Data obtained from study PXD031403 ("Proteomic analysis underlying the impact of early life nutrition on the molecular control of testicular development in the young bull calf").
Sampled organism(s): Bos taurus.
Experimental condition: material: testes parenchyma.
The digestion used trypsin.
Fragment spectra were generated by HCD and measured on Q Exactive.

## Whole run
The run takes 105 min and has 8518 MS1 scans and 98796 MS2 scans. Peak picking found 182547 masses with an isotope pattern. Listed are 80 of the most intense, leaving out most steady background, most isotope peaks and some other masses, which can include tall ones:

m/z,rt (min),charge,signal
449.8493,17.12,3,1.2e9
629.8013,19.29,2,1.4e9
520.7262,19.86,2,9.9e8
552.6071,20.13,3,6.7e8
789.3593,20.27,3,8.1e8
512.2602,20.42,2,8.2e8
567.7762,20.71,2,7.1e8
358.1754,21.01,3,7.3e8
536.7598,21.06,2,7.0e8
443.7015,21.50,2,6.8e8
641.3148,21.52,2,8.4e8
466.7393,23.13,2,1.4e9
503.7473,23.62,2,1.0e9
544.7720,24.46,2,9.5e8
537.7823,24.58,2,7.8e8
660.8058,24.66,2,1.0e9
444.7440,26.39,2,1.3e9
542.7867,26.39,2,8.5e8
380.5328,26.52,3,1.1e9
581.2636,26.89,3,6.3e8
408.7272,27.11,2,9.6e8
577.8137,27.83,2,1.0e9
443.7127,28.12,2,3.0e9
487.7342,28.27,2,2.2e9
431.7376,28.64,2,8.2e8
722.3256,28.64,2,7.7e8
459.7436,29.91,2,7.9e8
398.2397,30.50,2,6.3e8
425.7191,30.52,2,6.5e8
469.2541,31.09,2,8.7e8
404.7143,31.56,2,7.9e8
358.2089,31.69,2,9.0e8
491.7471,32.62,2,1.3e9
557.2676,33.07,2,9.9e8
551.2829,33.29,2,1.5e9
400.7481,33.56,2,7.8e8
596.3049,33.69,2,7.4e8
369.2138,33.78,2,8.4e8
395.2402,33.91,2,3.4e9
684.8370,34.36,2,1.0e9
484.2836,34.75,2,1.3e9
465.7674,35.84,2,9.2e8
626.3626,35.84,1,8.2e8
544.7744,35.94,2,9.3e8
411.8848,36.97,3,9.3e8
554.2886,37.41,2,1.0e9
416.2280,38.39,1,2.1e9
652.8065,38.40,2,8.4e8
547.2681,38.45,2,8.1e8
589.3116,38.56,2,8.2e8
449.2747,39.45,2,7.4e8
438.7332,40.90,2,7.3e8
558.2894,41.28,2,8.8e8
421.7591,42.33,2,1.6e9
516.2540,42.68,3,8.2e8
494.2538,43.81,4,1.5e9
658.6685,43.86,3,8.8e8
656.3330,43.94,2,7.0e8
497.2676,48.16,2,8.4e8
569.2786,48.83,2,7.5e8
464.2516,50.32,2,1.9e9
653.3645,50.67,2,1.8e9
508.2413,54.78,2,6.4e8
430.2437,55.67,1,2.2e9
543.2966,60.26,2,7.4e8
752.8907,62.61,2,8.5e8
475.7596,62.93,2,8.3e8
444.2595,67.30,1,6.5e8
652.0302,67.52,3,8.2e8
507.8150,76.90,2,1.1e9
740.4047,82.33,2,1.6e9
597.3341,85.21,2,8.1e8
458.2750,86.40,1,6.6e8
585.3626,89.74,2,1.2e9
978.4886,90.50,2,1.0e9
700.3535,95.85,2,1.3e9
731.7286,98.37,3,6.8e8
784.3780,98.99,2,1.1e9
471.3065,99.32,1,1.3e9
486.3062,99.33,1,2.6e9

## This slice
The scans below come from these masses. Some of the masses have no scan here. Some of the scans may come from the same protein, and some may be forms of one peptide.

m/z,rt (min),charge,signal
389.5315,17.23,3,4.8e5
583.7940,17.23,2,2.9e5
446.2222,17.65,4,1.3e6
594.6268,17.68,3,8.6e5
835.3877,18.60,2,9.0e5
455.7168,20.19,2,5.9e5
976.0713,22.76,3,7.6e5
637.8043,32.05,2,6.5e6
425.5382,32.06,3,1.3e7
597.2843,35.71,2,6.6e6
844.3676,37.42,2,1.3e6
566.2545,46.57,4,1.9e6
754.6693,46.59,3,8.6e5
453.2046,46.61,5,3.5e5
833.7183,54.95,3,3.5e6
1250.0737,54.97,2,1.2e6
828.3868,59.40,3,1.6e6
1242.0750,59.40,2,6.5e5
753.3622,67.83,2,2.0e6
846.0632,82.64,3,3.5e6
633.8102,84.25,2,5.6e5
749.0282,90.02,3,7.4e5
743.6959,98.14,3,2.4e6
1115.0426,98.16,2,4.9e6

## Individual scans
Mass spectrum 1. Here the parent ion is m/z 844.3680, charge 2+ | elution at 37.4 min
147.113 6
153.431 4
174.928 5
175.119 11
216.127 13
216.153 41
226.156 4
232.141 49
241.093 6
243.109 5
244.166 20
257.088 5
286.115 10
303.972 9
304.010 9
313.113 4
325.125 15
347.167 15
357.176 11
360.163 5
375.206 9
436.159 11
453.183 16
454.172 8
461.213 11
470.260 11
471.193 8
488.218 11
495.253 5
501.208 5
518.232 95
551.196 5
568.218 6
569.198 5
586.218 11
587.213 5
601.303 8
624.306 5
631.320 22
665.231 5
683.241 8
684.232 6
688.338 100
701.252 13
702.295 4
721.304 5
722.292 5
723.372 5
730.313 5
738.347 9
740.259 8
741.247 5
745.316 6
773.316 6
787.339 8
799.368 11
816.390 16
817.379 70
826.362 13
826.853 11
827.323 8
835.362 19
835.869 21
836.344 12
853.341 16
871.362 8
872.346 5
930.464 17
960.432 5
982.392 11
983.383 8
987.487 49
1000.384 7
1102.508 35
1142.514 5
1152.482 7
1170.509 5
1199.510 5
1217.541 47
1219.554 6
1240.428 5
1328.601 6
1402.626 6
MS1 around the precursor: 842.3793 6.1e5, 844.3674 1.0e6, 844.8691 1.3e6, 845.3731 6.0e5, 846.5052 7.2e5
Assigned peaks: 175.119 is y1; 232.141 is y2; 243.109 is internal GGQ; 286.115 is b5; 325.125 is b6-H2O; 347.167 is y3; 357.176 is internal GLEG; 453.183 is b7-H2O; 454.172 is b7-NH3; 461.213 is y4; 471.193 is b7; 501.208 is y5-NH3; 518.232 is y5; 568.218 is b8-H2O; 569.198 is b8-NH3; 586.218 is b8; 631.320 is y6; 683.241 is b9-H2O; 684.232 is b9-NH3; 688.338 is y7; 701.252 is b9; 730.313 is y15^2; 740.259 is b10-H2O; 741.247 is b10-NH3; 787.339 is y17^2; 799.368 is y8-H2O; 817.379 is y8; 835.362 is prec-H2O^2; 835.869 is prec-NH3^2; 853.341 is b11-H2O; 871.362 is b11; 930.464 is y9; 982.392 is b12-H2O; 983.383 is b12-NH3; 987.487 is y10; 1000.384 is b12; 1102.508 is y11; 1142.514 is a14; 1152.482 is b14-H2O; 1170.509 is b14; 1199.510 is y12-H2O; 1217.541 is y12; 1402.626 is y14
Likeliest peptide: GGGGGGQDN(+0.98)GLEGLGNDGR (prob. 99%)

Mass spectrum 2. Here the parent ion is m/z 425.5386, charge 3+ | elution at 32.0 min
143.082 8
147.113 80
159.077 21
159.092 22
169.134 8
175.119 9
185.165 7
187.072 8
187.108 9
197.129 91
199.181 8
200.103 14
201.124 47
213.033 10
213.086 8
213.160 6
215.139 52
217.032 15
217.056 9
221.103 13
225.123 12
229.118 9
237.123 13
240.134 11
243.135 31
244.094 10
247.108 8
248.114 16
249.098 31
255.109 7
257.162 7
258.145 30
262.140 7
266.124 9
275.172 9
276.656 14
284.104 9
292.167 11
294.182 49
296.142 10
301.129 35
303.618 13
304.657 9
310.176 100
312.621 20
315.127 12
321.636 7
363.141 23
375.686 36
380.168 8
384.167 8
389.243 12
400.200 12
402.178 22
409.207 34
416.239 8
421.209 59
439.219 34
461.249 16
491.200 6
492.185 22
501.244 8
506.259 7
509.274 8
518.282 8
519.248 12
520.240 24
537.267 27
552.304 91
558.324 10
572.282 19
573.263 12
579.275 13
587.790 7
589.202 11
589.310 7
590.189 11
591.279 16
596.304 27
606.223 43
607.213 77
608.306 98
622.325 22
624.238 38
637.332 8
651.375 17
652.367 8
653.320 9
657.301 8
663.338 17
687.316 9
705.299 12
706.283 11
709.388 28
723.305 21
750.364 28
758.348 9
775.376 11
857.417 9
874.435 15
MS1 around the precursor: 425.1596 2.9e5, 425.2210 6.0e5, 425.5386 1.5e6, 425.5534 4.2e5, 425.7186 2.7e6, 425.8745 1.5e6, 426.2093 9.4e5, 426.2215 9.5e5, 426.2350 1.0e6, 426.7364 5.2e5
Assigned peaks: 147.113 is y1; 248.114 is b2-H2O; 249.098 is b2-NH3; 255.109 is b4^2; 266.124 is b2; 276.656 is y4^2; 292.167 is y2-H2O; 303.618 is b5-H2O^2; 310.176 is y2; 312.621 is b5^2; 363.141 is b3-NH3; 380.168 is b3; 421.209 is y3-H2O; 439.219 is y3; 491.200 is b4-H2O; 492.185 is b4-NH3; 552.304 is y4; 606.223 is b5-H2O; 607.213 is b5-NH3; 624.238 is b5; 651.375 is y5; 705.299 is b6-H2O; 706.283 is b6-NH3; 723.305 is b6
Likeliest peptide: QHNEDVLEYK (prob. 99%)

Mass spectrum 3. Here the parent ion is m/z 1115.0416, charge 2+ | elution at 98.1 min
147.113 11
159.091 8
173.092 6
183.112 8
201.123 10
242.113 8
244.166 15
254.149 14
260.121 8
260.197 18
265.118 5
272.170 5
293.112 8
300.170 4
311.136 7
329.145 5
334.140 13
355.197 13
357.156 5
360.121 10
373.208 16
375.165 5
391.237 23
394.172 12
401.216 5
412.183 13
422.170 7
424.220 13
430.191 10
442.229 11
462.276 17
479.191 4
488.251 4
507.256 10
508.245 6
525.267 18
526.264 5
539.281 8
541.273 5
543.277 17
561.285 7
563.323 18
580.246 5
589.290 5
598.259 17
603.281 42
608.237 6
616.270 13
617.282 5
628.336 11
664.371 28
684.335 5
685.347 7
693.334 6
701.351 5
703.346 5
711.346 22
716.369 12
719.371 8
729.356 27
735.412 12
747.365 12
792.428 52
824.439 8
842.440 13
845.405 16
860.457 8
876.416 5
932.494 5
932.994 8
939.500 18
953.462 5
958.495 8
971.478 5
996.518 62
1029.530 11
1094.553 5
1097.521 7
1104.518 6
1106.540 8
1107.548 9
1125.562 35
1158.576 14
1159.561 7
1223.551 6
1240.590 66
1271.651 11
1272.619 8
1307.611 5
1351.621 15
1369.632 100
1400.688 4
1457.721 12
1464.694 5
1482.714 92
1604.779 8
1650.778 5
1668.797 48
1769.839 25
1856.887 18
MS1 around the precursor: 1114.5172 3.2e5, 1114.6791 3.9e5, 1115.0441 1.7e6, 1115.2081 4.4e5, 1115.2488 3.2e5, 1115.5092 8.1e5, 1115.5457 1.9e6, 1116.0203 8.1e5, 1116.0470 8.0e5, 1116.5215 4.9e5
Assigned peaks: 147.113 is y1; 159.091 is imm W; 173.092 is internal AT; 183.112 is b2-H2O; 201.123 is b2; 244.166 is a3; 254.149 is b3-H2O; 260.197 is y2; 300.170 is internal WL; 334.140 is internal EGF; 355.197 is b4-H2O; 357.156 is internal STW-H2O; 373.208 is b4; 375.165 is internal STW; 391.237 is y3; 401.216 is internal TWL; 442.229 is b5-H2O; 462.276 is y4; 488.251 is internal STWL; 543.277 is b6-H2O; 561.285 is b6; 563.323 is y5; 664.371 is y6; 719.371 is a7; 729.356 is b7-H2O; 735.412 is y7; 747.365 is b7; 792.428 is y8; 842.440 is b8-H2O; 860.457 is b8; 876.416 is y16-H2O^2; 939.500 is y9; 971.478 is b9-H2O; 996.518 is y10; 1104.518 is b10; 1107.548 is y11-H2O; 1125.562 is y11; 1223.551 is y12-NH3; 1240.590 is y12; 1351.621 is y13-H2O; 1369.632 is y13; 1464.694 is y14-H2O; 1482.714 is y14; 1650.778 is y15-H2O; 1668.797 is y15; 1769.839 is y16; 1856.887 is y17
Likeliest peptide: LSATSTWLEDEGFGATTAMLK (prob. 99%)

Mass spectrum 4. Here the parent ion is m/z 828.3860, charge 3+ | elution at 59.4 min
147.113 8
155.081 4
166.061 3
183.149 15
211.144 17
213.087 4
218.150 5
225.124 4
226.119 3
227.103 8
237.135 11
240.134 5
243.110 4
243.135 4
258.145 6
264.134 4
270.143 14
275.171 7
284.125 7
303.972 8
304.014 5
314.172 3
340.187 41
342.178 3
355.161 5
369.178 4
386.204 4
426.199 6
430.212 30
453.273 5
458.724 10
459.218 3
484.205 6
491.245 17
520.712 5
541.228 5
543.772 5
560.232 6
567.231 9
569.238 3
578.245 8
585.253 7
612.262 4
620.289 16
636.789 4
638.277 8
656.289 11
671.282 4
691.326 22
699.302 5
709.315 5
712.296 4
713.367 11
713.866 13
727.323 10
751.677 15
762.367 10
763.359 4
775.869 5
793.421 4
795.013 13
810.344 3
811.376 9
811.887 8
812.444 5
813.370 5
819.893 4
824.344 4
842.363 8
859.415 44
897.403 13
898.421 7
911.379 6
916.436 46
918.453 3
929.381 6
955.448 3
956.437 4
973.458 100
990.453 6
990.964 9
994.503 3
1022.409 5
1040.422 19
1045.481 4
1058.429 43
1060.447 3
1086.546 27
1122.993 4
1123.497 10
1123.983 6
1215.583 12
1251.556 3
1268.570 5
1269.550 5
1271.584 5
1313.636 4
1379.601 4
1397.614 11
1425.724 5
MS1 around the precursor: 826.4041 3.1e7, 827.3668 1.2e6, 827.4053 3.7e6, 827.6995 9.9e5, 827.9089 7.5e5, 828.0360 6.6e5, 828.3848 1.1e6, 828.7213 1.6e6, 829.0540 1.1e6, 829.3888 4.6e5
Assigned peaks: 147.113 is y1; 155.081 is internal GP; 183.149 is internal PL-CO; 211.144 is internal PL; 213.087 is b2-H2O; 225.124 is internal LE-H2O; 226.119 is internal AGP; 227.103 is internal PE; 240.134 is internal PAA; 243.135 is internal LE; 258.145 is y2-NH3; 275.171 is y2; 284.125 is b3-H2O; 340.187 is internal EPL; 355.161 is internal AGPE; 369.178 is internal PEAA; 386.204 is y3-H2O; 430.212 is y8^2; 453.273 is internal PLEL; 458.724 is y9^2; 484.205 is internal PEAAD; 491.245 is y4; 543.772 is y11^2; 585.253 is b6; 620.289 is y5; 638.277 is b7-H2O; 656.289 is b7; 691.326 is y6; 709.315 is b8-H2O; 713.367 is y14^2; 713.866 is y14^2 M+1; 727.323 is b8; 762.367 is y7; 824.344 is b9-H2O; 842.363 is b9; 859.415 is y8; 898.421 is y9-H2O; 911.379 is b10-H2O; 916.436 is y9; 929.381 is b10; 955.448 is y10-H2O; 956.437 is y10-NH3; 973.458 is y10; 1040.422 is b11-H2O; 1058.429 is b11; 1086.546 is y11; 1215.583 is y12; 1268.570 is b13; 1379.601 is b14-H2O; 1397.614 is b14; 1425.724 is y14
Likeliest peptide: ETAGPEAADSEPLELGGPAAESEQK (prob. 99%)

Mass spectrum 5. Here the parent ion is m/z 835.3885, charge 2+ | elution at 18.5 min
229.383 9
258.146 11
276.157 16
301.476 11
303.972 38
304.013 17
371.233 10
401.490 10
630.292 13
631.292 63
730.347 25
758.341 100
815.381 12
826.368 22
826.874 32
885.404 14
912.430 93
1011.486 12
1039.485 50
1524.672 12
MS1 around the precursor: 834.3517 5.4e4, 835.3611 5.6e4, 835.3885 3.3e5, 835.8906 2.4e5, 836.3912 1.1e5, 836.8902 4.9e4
Assigned peaks: 258.146 is y2-H2O; 276.157 is y2; 630.292 is b6; 631.292 is y5; 730.347 is a8; 758.341 is b8; 815.381 is y7; 826.368 is prec-H2O^2; 826.874 is prec-NH3^2; 912.430 is y8; 1011.486 is a11; 1039.485 is b11
Likeliest peptide: REAGSEGAPP(+15.99)APEEEK (prob. 35%)

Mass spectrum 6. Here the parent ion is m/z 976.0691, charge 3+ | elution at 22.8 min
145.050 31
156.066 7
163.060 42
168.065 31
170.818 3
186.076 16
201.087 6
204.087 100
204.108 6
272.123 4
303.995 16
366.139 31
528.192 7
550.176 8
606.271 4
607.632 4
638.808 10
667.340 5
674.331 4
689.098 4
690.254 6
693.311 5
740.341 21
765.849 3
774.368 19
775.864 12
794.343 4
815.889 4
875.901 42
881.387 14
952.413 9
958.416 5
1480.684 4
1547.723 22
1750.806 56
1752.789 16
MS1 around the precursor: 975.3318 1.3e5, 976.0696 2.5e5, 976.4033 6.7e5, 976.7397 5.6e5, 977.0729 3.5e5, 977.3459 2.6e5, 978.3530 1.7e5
Assigned peaks: 168.065 is oxonium HexNAc-2H2O; 186.076 is oxonium HexNAc-H2O; 201.087 is b2; 204.087 is oxonium HexNAc; 272.123 is b3; 366.139 is oxonium HexHexNAc; 528.192 is oxonium Hex2HexNAc; 606.271 is y5; 638.808 is y12^2; 667.340 is b7; 674.331 is y13^2; 693.311 is y6; 774.368 is Y0^2; 794.343 is y7; 875.901 is Y1^2; 881.387 is y8; 952.413 is y9; 1547.723 is Y0; 1750.806 is Y1
Likeliest peptide: AEAPLN(+1378.48)ASTSDQSEK (prob. 90%)

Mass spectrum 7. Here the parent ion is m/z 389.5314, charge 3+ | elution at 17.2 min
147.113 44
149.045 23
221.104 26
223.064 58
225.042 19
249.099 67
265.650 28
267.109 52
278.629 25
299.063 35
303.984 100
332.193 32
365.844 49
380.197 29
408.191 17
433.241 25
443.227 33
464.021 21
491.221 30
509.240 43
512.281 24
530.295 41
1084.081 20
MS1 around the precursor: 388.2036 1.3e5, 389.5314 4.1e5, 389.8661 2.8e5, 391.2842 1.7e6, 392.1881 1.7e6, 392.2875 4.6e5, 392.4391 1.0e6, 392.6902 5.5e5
Assigned peaks: 147.113 is y1; 249.099 is b2-H2O; 265.650 is y5^2; 267.109 is b2; 332.193 is y3; 380.197 is b3; 433.241 is y4; 491.221 is b4-H2O; 509.240 is b4; 512.281 is y5-H2O; 530.295 is y5
Likeliest peptide: EHLEQPTGQK (prob. 99%)

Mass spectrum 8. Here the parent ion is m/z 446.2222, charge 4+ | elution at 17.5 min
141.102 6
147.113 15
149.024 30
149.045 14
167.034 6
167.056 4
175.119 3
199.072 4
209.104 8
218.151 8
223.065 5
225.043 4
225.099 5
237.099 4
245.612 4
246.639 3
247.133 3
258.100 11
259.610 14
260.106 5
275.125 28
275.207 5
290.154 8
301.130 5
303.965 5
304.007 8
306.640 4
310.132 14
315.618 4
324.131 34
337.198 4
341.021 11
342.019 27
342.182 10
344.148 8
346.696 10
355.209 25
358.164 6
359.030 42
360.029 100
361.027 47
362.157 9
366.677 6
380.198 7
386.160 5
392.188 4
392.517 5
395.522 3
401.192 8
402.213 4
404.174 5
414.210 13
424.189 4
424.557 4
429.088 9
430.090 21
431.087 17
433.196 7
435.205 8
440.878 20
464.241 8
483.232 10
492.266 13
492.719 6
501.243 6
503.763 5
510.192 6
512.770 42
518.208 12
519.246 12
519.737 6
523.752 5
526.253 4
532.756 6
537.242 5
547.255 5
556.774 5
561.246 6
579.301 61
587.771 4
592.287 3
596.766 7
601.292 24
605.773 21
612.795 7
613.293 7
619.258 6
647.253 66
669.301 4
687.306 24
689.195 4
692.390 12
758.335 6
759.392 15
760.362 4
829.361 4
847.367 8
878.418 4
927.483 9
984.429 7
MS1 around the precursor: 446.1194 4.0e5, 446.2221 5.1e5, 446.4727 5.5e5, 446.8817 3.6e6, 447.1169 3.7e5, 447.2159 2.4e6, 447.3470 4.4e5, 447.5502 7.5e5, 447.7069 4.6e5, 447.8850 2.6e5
Assigned peaks: 147.113 is y1; 275.207 is y2; 306.640 is b6-H2O^2; 342.182 is y9^3; 380.198 is y6^2; 414.210 is b4; 464.241 is y8^2; 483.232 is b5-H2O; 501.243 is b5; 503.763 is y9-H2O^2; 512.770 is y9^2; 669.301 is b7-H2O; 687.306 is b7; 759.392 is y6; 927.483 is y8
Likeliest peptide: REAGSEGAPPAPEEEKK (prob. 99%)

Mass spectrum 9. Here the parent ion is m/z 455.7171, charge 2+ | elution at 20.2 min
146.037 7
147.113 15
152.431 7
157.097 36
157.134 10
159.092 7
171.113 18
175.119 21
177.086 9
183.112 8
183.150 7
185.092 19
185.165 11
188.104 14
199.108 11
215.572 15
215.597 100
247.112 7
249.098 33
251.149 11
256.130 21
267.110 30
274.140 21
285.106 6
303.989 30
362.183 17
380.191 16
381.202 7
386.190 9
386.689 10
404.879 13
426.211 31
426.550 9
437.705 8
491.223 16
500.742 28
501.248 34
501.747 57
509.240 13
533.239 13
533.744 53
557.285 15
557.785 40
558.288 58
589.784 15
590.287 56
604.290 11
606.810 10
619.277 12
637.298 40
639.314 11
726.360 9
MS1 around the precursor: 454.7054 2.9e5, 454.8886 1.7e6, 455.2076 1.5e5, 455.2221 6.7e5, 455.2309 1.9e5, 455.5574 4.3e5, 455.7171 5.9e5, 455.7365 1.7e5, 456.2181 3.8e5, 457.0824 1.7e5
Relative to scan 7, the neutral mass is about 256.15 Da lighter. The peaks in common include that scan's b2, b3 and b4. Moved by the same mass: that scan's y4 to 177.086 (y2 here), y5 to 274.140 (y3 here).
Assigned peaks: 177.086 is y2; 249.098 is b2-H2O; 256.130 is y3-H2O; 267.110 is b2; 274.140 is y3; 362.183 is b3-H2O; 380.191 is b3; 491.223 is b4-H2O; 509.240 is b4; 619.277 is b5-H2O; 637.298 is b5
Likeliest peptide: EHLEQPTG (prob. 98%)

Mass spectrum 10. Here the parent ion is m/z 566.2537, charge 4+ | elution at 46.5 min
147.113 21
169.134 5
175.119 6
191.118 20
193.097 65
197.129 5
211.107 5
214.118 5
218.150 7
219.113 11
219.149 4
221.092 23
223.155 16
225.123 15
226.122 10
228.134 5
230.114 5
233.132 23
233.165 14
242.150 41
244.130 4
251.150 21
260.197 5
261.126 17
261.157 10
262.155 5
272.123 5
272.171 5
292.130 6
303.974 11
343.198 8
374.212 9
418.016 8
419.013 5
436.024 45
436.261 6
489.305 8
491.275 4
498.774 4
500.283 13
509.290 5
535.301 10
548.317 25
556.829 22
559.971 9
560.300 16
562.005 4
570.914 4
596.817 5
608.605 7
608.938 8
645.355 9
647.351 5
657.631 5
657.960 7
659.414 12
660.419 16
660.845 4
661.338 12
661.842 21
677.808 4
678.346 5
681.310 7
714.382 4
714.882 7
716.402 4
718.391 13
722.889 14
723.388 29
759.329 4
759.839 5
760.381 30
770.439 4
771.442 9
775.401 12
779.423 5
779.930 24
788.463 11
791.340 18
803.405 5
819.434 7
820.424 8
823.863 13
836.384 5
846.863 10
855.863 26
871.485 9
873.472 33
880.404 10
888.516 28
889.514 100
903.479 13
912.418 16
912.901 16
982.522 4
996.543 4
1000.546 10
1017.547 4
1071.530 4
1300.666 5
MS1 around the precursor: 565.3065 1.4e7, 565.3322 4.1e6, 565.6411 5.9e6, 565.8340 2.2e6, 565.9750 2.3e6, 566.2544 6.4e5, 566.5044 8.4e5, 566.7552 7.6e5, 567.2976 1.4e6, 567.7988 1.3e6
Assigned peaks: 147.113 is y1; 193.097 is a2; 221.092 is b2; 292.130 is b3; 562.005 is prec-NH3^4; 570.914 is y13^3; 608.605 is y14^3; 608.938 is y14^3 M+1; 657.631 is y15^3; 657.960 is y15^3 M+1; 681.310 is y16^3; 791.340 is y12^2; 823.863 is y13-CH4SO^2; 846.863 is y13-H2O^2; 855.863 is y13^2; 880.404 is y14-CH4SO^2; 912.418 is y14^2
Likeliest peptide: GYAFIEYEHERDM(+15.99)HSAYK (prob. 90%)

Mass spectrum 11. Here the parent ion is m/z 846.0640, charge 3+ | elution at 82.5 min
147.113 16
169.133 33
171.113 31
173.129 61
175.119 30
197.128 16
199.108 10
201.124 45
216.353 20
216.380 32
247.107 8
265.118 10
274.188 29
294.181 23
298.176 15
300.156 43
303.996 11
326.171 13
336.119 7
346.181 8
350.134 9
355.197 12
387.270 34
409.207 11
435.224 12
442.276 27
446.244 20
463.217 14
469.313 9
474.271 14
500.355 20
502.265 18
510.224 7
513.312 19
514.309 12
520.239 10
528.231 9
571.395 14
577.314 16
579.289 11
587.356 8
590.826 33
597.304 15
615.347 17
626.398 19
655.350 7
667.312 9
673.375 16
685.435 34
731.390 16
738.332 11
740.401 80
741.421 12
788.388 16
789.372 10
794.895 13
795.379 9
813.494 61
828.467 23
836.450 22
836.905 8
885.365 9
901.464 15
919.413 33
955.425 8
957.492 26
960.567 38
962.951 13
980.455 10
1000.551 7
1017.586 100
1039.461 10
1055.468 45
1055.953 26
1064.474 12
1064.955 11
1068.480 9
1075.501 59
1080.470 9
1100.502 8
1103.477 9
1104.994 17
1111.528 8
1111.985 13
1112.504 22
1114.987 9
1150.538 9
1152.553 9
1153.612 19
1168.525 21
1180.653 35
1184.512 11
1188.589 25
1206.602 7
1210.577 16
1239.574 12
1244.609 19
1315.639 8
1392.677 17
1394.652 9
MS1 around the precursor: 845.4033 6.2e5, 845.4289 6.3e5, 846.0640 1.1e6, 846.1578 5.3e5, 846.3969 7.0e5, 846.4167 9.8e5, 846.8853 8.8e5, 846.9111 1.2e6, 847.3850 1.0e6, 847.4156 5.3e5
Assigned peaks: 147.113 is y1; 173.129 is a2; 201.124 is b2; 294.181 is y2; 409.207 is y3; 528.231 is y9^2; 738.332 is y6; 885.365 is y7; 1055.468 is y9; 1064.474 is b20^2; 1068.480 is y19^2; 1103.477 is y20-NH3^2; 1111.528 is b11; 1111.985 is y20^2; 1168.525 is y21^2; 1184.512 is y10; 1239.574 is b12
Likeliest peptide: TVLSANADHMAQIEGLM(+15.99)DDVDFK (prob. 99%)
Probably mixed in: TPVGFIGVGNMGNPMAK, charge 2, m/z 845.43; its peaks: 199.108 is b2; 298.176 is b3; 355.197 is b4; 446.244 is y4; 502.265 is b5; 615.347 is b6; 919.413 is y9; 1075.501 is y11; 1188.589 is y12; 1244.609 is b13; 1392.677 is y14

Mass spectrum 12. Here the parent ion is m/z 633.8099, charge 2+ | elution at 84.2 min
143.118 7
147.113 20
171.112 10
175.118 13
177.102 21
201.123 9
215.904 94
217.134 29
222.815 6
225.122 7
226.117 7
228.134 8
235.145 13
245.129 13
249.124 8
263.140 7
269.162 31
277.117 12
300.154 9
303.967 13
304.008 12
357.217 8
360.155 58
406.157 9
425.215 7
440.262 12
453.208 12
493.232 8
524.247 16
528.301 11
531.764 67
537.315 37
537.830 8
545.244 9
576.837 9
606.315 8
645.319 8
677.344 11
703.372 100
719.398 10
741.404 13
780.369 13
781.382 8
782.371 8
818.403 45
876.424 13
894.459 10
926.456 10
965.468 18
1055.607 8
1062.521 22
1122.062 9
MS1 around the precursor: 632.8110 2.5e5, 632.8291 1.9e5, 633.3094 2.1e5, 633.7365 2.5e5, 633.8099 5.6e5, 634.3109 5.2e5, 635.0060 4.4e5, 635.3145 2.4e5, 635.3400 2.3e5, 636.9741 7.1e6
Assigned peaks: 175.118 is y1; 177.102 is a2; 245.129 is y2-NH3; 360.155 is internal PFD; 493.232 is y5; 531.764 is y10^2; 606.315 is y6; 703.372 is y7; 818.403 is y8; 965.468 is y9; 1062.521 is y10
Likeliest peptide: GFPFDPLSSGSR (prob. 99%)

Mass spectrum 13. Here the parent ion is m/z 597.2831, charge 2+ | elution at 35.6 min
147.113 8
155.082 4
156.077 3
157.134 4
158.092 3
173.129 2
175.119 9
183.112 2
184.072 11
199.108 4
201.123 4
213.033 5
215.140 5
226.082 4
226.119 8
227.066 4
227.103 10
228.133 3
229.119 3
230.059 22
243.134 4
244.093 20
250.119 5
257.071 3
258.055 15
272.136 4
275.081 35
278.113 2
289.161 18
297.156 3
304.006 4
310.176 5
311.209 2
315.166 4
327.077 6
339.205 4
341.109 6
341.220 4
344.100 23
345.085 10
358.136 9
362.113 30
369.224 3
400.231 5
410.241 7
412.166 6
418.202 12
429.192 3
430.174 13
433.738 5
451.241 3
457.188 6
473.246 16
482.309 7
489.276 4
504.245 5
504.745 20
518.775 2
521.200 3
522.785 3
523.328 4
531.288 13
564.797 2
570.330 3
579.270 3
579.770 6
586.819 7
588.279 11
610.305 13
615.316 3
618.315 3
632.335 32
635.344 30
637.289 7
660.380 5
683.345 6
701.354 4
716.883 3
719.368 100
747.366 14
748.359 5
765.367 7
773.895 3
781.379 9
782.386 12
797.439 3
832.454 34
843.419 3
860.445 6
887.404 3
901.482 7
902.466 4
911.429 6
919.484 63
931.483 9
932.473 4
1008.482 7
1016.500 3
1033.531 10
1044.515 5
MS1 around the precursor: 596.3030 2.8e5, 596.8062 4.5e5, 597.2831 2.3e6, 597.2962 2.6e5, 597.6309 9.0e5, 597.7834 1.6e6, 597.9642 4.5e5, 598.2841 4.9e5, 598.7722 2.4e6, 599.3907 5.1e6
Assigned peaks: 158.092 is y1-NH3; 173.129 is internal SL-CO; 175.119 is y1; 183.112 is internal SL-H2O; 201.123 is internal SL; 215.140 is internal TL; 226.082 is internal EN-H2O; 243.134 is internal LE; 244.093 is internal EN; 257.071 is b2-H2O; 258.055 is b2-NH3; 272.136 is y2-NH3; 275.081 is b2; 289.161 is y2; 297.156 is internal NSL-H2O; 315.166 is internal NSL; 344.100 is b3-H2O; 345.085 is b3-NH3; 362.113 is b3; 418.202 is y3; 451.241 is y8-H2O^2; 457.188 is b4-H2O; 531.288 is y4; 588.279 is prec-H2O^2; 615.316 is y5-NH3; 632.335 is y5; 701.354 is y6-H2O; 719.368 is y6; 832.454 is y7; 901.482 is y8-H2O; 902.466 is y8-NH3; 919.484 is y8; 1016.500 is y9-NH3; 1033.531 is y9
Likeliest peptide: C(+57.02)NSLSTLENR (prob. 99%)

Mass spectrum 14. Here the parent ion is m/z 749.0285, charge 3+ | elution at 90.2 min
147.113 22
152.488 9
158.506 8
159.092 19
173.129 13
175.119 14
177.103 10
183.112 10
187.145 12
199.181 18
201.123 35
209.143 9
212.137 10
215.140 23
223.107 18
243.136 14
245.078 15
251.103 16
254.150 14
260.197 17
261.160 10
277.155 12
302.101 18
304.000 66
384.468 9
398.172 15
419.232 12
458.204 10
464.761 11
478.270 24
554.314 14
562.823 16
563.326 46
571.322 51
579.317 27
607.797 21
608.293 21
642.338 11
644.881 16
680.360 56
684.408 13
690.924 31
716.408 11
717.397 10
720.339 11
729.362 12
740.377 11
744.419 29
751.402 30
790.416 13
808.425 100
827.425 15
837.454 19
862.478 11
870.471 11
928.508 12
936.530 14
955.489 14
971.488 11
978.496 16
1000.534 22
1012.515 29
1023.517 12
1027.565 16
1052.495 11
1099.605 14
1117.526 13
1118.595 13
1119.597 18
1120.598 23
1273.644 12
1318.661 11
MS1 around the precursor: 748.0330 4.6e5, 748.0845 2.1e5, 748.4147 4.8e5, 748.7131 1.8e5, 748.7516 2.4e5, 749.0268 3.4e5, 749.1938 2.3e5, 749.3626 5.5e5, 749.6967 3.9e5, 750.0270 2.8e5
Compared with scan 3, the neutral mass is about 16.00 Da heavier. The peaks in common include that scan's b2, y1 and y2. Shifted by that mass: scan 3's y4 to 478.270, y5 to 579.317, y6 to 680.360, y7 to 751.402, y8 to 808.425.
Assigned peaks: 147.113 is y1; 159.092 is imm W; 173.129 is a2; 183.112 is b2-H2O; 201.123 is b2; 254.150 is b3-H2O; 260.197 is y2; 302.101 is internal DEG; 478.270 is y4; 579.317 is y5; 680.360 is y6; 729.362 is b7-H2O; 751.402 is y7; 790.416 is y8-H2O; 808.425 is y8; 955.489 is y9; 971.488 is b9-H2O; 1012.515 is y10
Likeliest peptide: LSATSTWLEDEGFGATTAM(+15.99)LK (prob. 99%)

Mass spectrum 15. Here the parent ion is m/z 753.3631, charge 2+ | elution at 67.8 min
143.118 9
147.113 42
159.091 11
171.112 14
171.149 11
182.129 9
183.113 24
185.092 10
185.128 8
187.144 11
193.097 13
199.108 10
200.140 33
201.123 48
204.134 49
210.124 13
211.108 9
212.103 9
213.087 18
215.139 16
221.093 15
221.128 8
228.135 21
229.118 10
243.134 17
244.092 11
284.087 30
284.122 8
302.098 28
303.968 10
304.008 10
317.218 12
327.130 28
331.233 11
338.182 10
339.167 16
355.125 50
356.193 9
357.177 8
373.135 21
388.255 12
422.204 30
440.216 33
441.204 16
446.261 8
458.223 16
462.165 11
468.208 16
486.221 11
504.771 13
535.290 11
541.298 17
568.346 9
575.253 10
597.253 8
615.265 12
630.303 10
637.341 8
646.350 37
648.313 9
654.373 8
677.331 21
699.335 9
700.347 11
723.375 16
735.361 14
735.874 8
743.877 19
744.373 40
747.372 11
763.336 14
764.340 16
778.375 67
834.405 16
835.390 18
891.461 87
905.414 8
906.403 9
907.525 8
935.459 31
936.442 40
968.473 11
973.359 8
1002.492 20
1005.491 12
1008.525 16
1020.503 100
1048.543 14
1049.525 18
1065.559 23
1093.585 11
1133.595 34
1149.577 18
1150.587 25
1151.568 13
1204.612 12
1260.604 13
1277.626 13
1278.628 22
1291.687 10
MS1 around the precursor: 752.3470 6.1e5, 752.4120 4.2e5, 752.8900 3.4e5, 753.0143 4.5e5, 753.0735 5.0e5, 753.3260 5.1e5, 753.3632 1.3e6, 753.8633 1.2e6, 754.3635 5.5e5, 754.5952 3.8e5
Assigned peaks: 147.113 is y1; 204.134 is y2; 244.092 is internal GDA; 284.087 is b3-H2O; 302.098 is b3; 317.218 is y3; 355.125 is b4-H2O; 357.177 is internal GDAL; 373.135 is b4; 388.255 is y4; 458.223 is a5; 462.165 is internal TC(+57.02)EA; 468.208 is b5-H2O; 486.221 is b5; 597.253 is b6-H2O; 615.265 is b6; 677.331 is y6; 778.375 is y7; 891.461 is y8; 1002.492 is y9-H2O; 1020.503 is y9; 1133.595 is y10
Likeliest peptide: EGDALELTC(+57.02)EAIGK (prob. 99%)

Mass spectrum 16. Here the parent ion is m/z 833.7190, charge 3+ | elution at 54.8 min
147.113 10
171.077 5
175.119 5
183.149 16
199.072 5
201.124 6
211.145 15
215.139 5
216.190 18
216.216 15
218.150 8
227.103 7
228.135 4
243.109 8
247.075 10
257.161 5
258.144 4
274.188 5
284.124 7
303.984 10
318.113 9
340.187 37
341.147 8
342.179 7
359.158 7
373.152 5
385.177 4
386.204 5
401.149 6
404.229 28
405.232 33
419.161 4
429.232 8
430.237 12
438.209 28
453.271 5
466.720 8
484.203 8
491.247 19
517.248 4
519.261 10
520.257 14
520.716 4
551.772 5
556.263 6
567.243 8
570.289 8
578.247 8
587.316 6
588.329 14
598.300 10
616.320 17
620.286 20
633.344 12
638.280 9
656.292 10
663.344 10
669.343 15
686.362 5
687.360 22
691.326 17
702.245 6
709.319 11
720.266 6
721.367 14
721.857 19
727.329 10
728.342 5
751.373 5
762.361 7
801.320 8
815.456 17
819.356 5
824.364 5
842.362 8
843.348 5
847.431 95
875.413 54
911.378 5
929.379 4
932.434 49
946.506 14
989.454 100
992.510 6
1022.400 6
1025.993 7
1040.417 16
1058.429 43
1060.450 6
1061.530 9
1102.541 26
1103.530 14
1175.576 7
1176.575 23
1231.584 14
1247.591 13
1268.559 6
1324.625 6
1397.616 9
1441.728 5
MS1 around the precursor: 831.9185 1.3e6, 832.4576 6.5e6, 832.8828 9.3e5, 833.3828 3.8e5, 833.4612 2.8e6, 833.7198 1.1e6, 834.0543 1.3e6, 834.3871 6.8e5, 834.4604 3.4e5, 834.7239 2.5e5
Against scan 4, this peptide measures about 16.00 Da heavier. The peaks in common include that scan's b11, b13, b14, y1, y4, y5, y6 and y7. Moved by the same mass, divided by the ion's charge: that scan's y8 to 875.413, y8^2 to 438.209, y9 to 932.434, y9^2 to 466.720, y10 to 989.454.
Assigned peaks: 147.113 is y1; 171.077 is internal GP(+15.99); 183.149 is internal PL-CO; 211.145 is internal PL; 227.103 is internal PE; 228.135 is internal LGG; 257.161 is y2-H2O; 258.144 is y2-NH3; 284.124 is b3-H2O; 340.187 is internal EPL; 341.147 is b4-H2O; 359.158 is b4; 386.204 is y3-H2O; 438.209 is y8^2; 453.271 is internal PLEL; 466.720 is y9^2; 484.203 is internal PEAAD; 491.247 is y4; 551.772 is y11^2; 567.243 is b6-H2O; 620.286 is y5; 638.280 is b7-H2O; 656.292 is b7; 691.326 is y6; 709.319 is b8-H2O; 721.367 is y14^2; 727.329 is b8; 762.361 is y7; 842.362 is b9; 875.413 is y8; 911.378 is b10-H2O; 929.379 is b10; 932.434 is y9; 989.454 is y10; 1040.417 is b11-H2O; 1058.429 is b11; 1102.541 is y11; 1231.584 is y12; 1268.559 is b13; 1397.616 is b14; 1441.728 is y14
Likeliest peptide: ETAGPEAADSEPLELGGP(+15.99)AAESEQK (prob. 90%)

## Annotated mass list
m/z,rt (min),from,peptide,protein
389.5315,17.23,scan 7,EHLEQPTGQK,HYOU1
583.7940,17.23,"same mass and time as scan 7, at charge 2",EHLEQPTGQK,HYOU1
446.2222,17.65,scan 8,REAGSEGAPPAPEEEKK,HYOU1
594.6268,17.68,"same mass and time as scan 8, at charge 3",REAGSEGAPPAPEEEKK,HYOU1
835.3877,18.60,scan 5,REAGSEGAPP(+15.99)APEEEK (only a guess),"HYOU1, if the peptide is right"
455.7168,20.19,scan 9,EHLEQPTG,HYOU1
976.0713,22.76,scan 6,AEAPLN(+1378.48)ASTSDQSEK,HYOU1
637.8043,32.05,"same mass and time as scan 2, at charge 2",QHNEDVLEYK,NDUFC1
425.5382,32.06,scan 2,QHNEDVLEYK,NDUFC1
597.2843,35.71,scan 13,C(+57.02)NSLSTLENR,LAMP2
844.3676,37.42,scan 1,GGGGGGQDN(+0.98)GLEGLGNDGR,SNRNP70
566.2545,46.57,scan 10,GYAFIEYEHERDM(+15.99)HSAYK,SNRNP70
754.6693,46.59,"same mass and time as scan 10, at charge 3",GYAFIEYEHERDM(+15.99)HSAYK,SNRNP70
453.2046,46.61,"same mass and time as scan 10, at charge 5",GYAFIEYEHERDM(+15.99)HSAYK,SNRNP70
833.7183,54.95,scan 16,ETAGPEAADSEPLELGGP(+15.99)AAESEQK,HYOU1
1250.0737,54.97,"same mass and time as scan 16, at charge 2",ETAGPEAADSEPLELGGP(+15.99)AAESEQK,HYOU1
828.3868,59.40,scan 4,ETAGPEAADSEPLELGGPAAESEQK,HYOU1
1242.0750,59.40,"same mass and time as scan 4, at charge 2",ETAGPEAADSEPLELGGPAAESEQK,HYOU1
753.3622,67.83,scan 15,EGDALELTC(+57.02)EAIGK,CADM1
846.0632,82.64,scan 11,TVLSANADHMAQIEGLM(+15.99)DDVDFK,HYOU1
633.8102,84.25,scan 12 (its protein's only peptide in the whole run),GFPFDPLSSGSR,ZDHHC5 (rests on one peptide)
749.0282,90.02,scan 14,LSATSTWLEDEGFGATTAM(+15.99)LK,HYOU1
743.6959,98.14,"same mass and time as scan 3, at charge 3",LSATSTWLEDEGFGATTAMLK,HYOU1
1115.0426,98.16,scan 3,LSATSTWLEDEGFGATTAMLK,HYOU1

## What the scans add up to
- Scans 1 and 10: 2 peptides of U1 small nuclear ribonucleoprotein 70 kDa (SNRNP70, Q1RMR2). These scans cover residues 145-162 and 395-413 of its 439 residues.
- Scans 3, 4, 6, 7, 8, 9, 11, 14 and 16: 7 peptides of Hypoxia up-regulated protein 1 (HYOU1, A0A3Q1MJM1). These scans cover residues 365-387, 717-733, 822-842, 973-987 and 1007-1041 of its 1049 residues. Scan 5 may belong here too.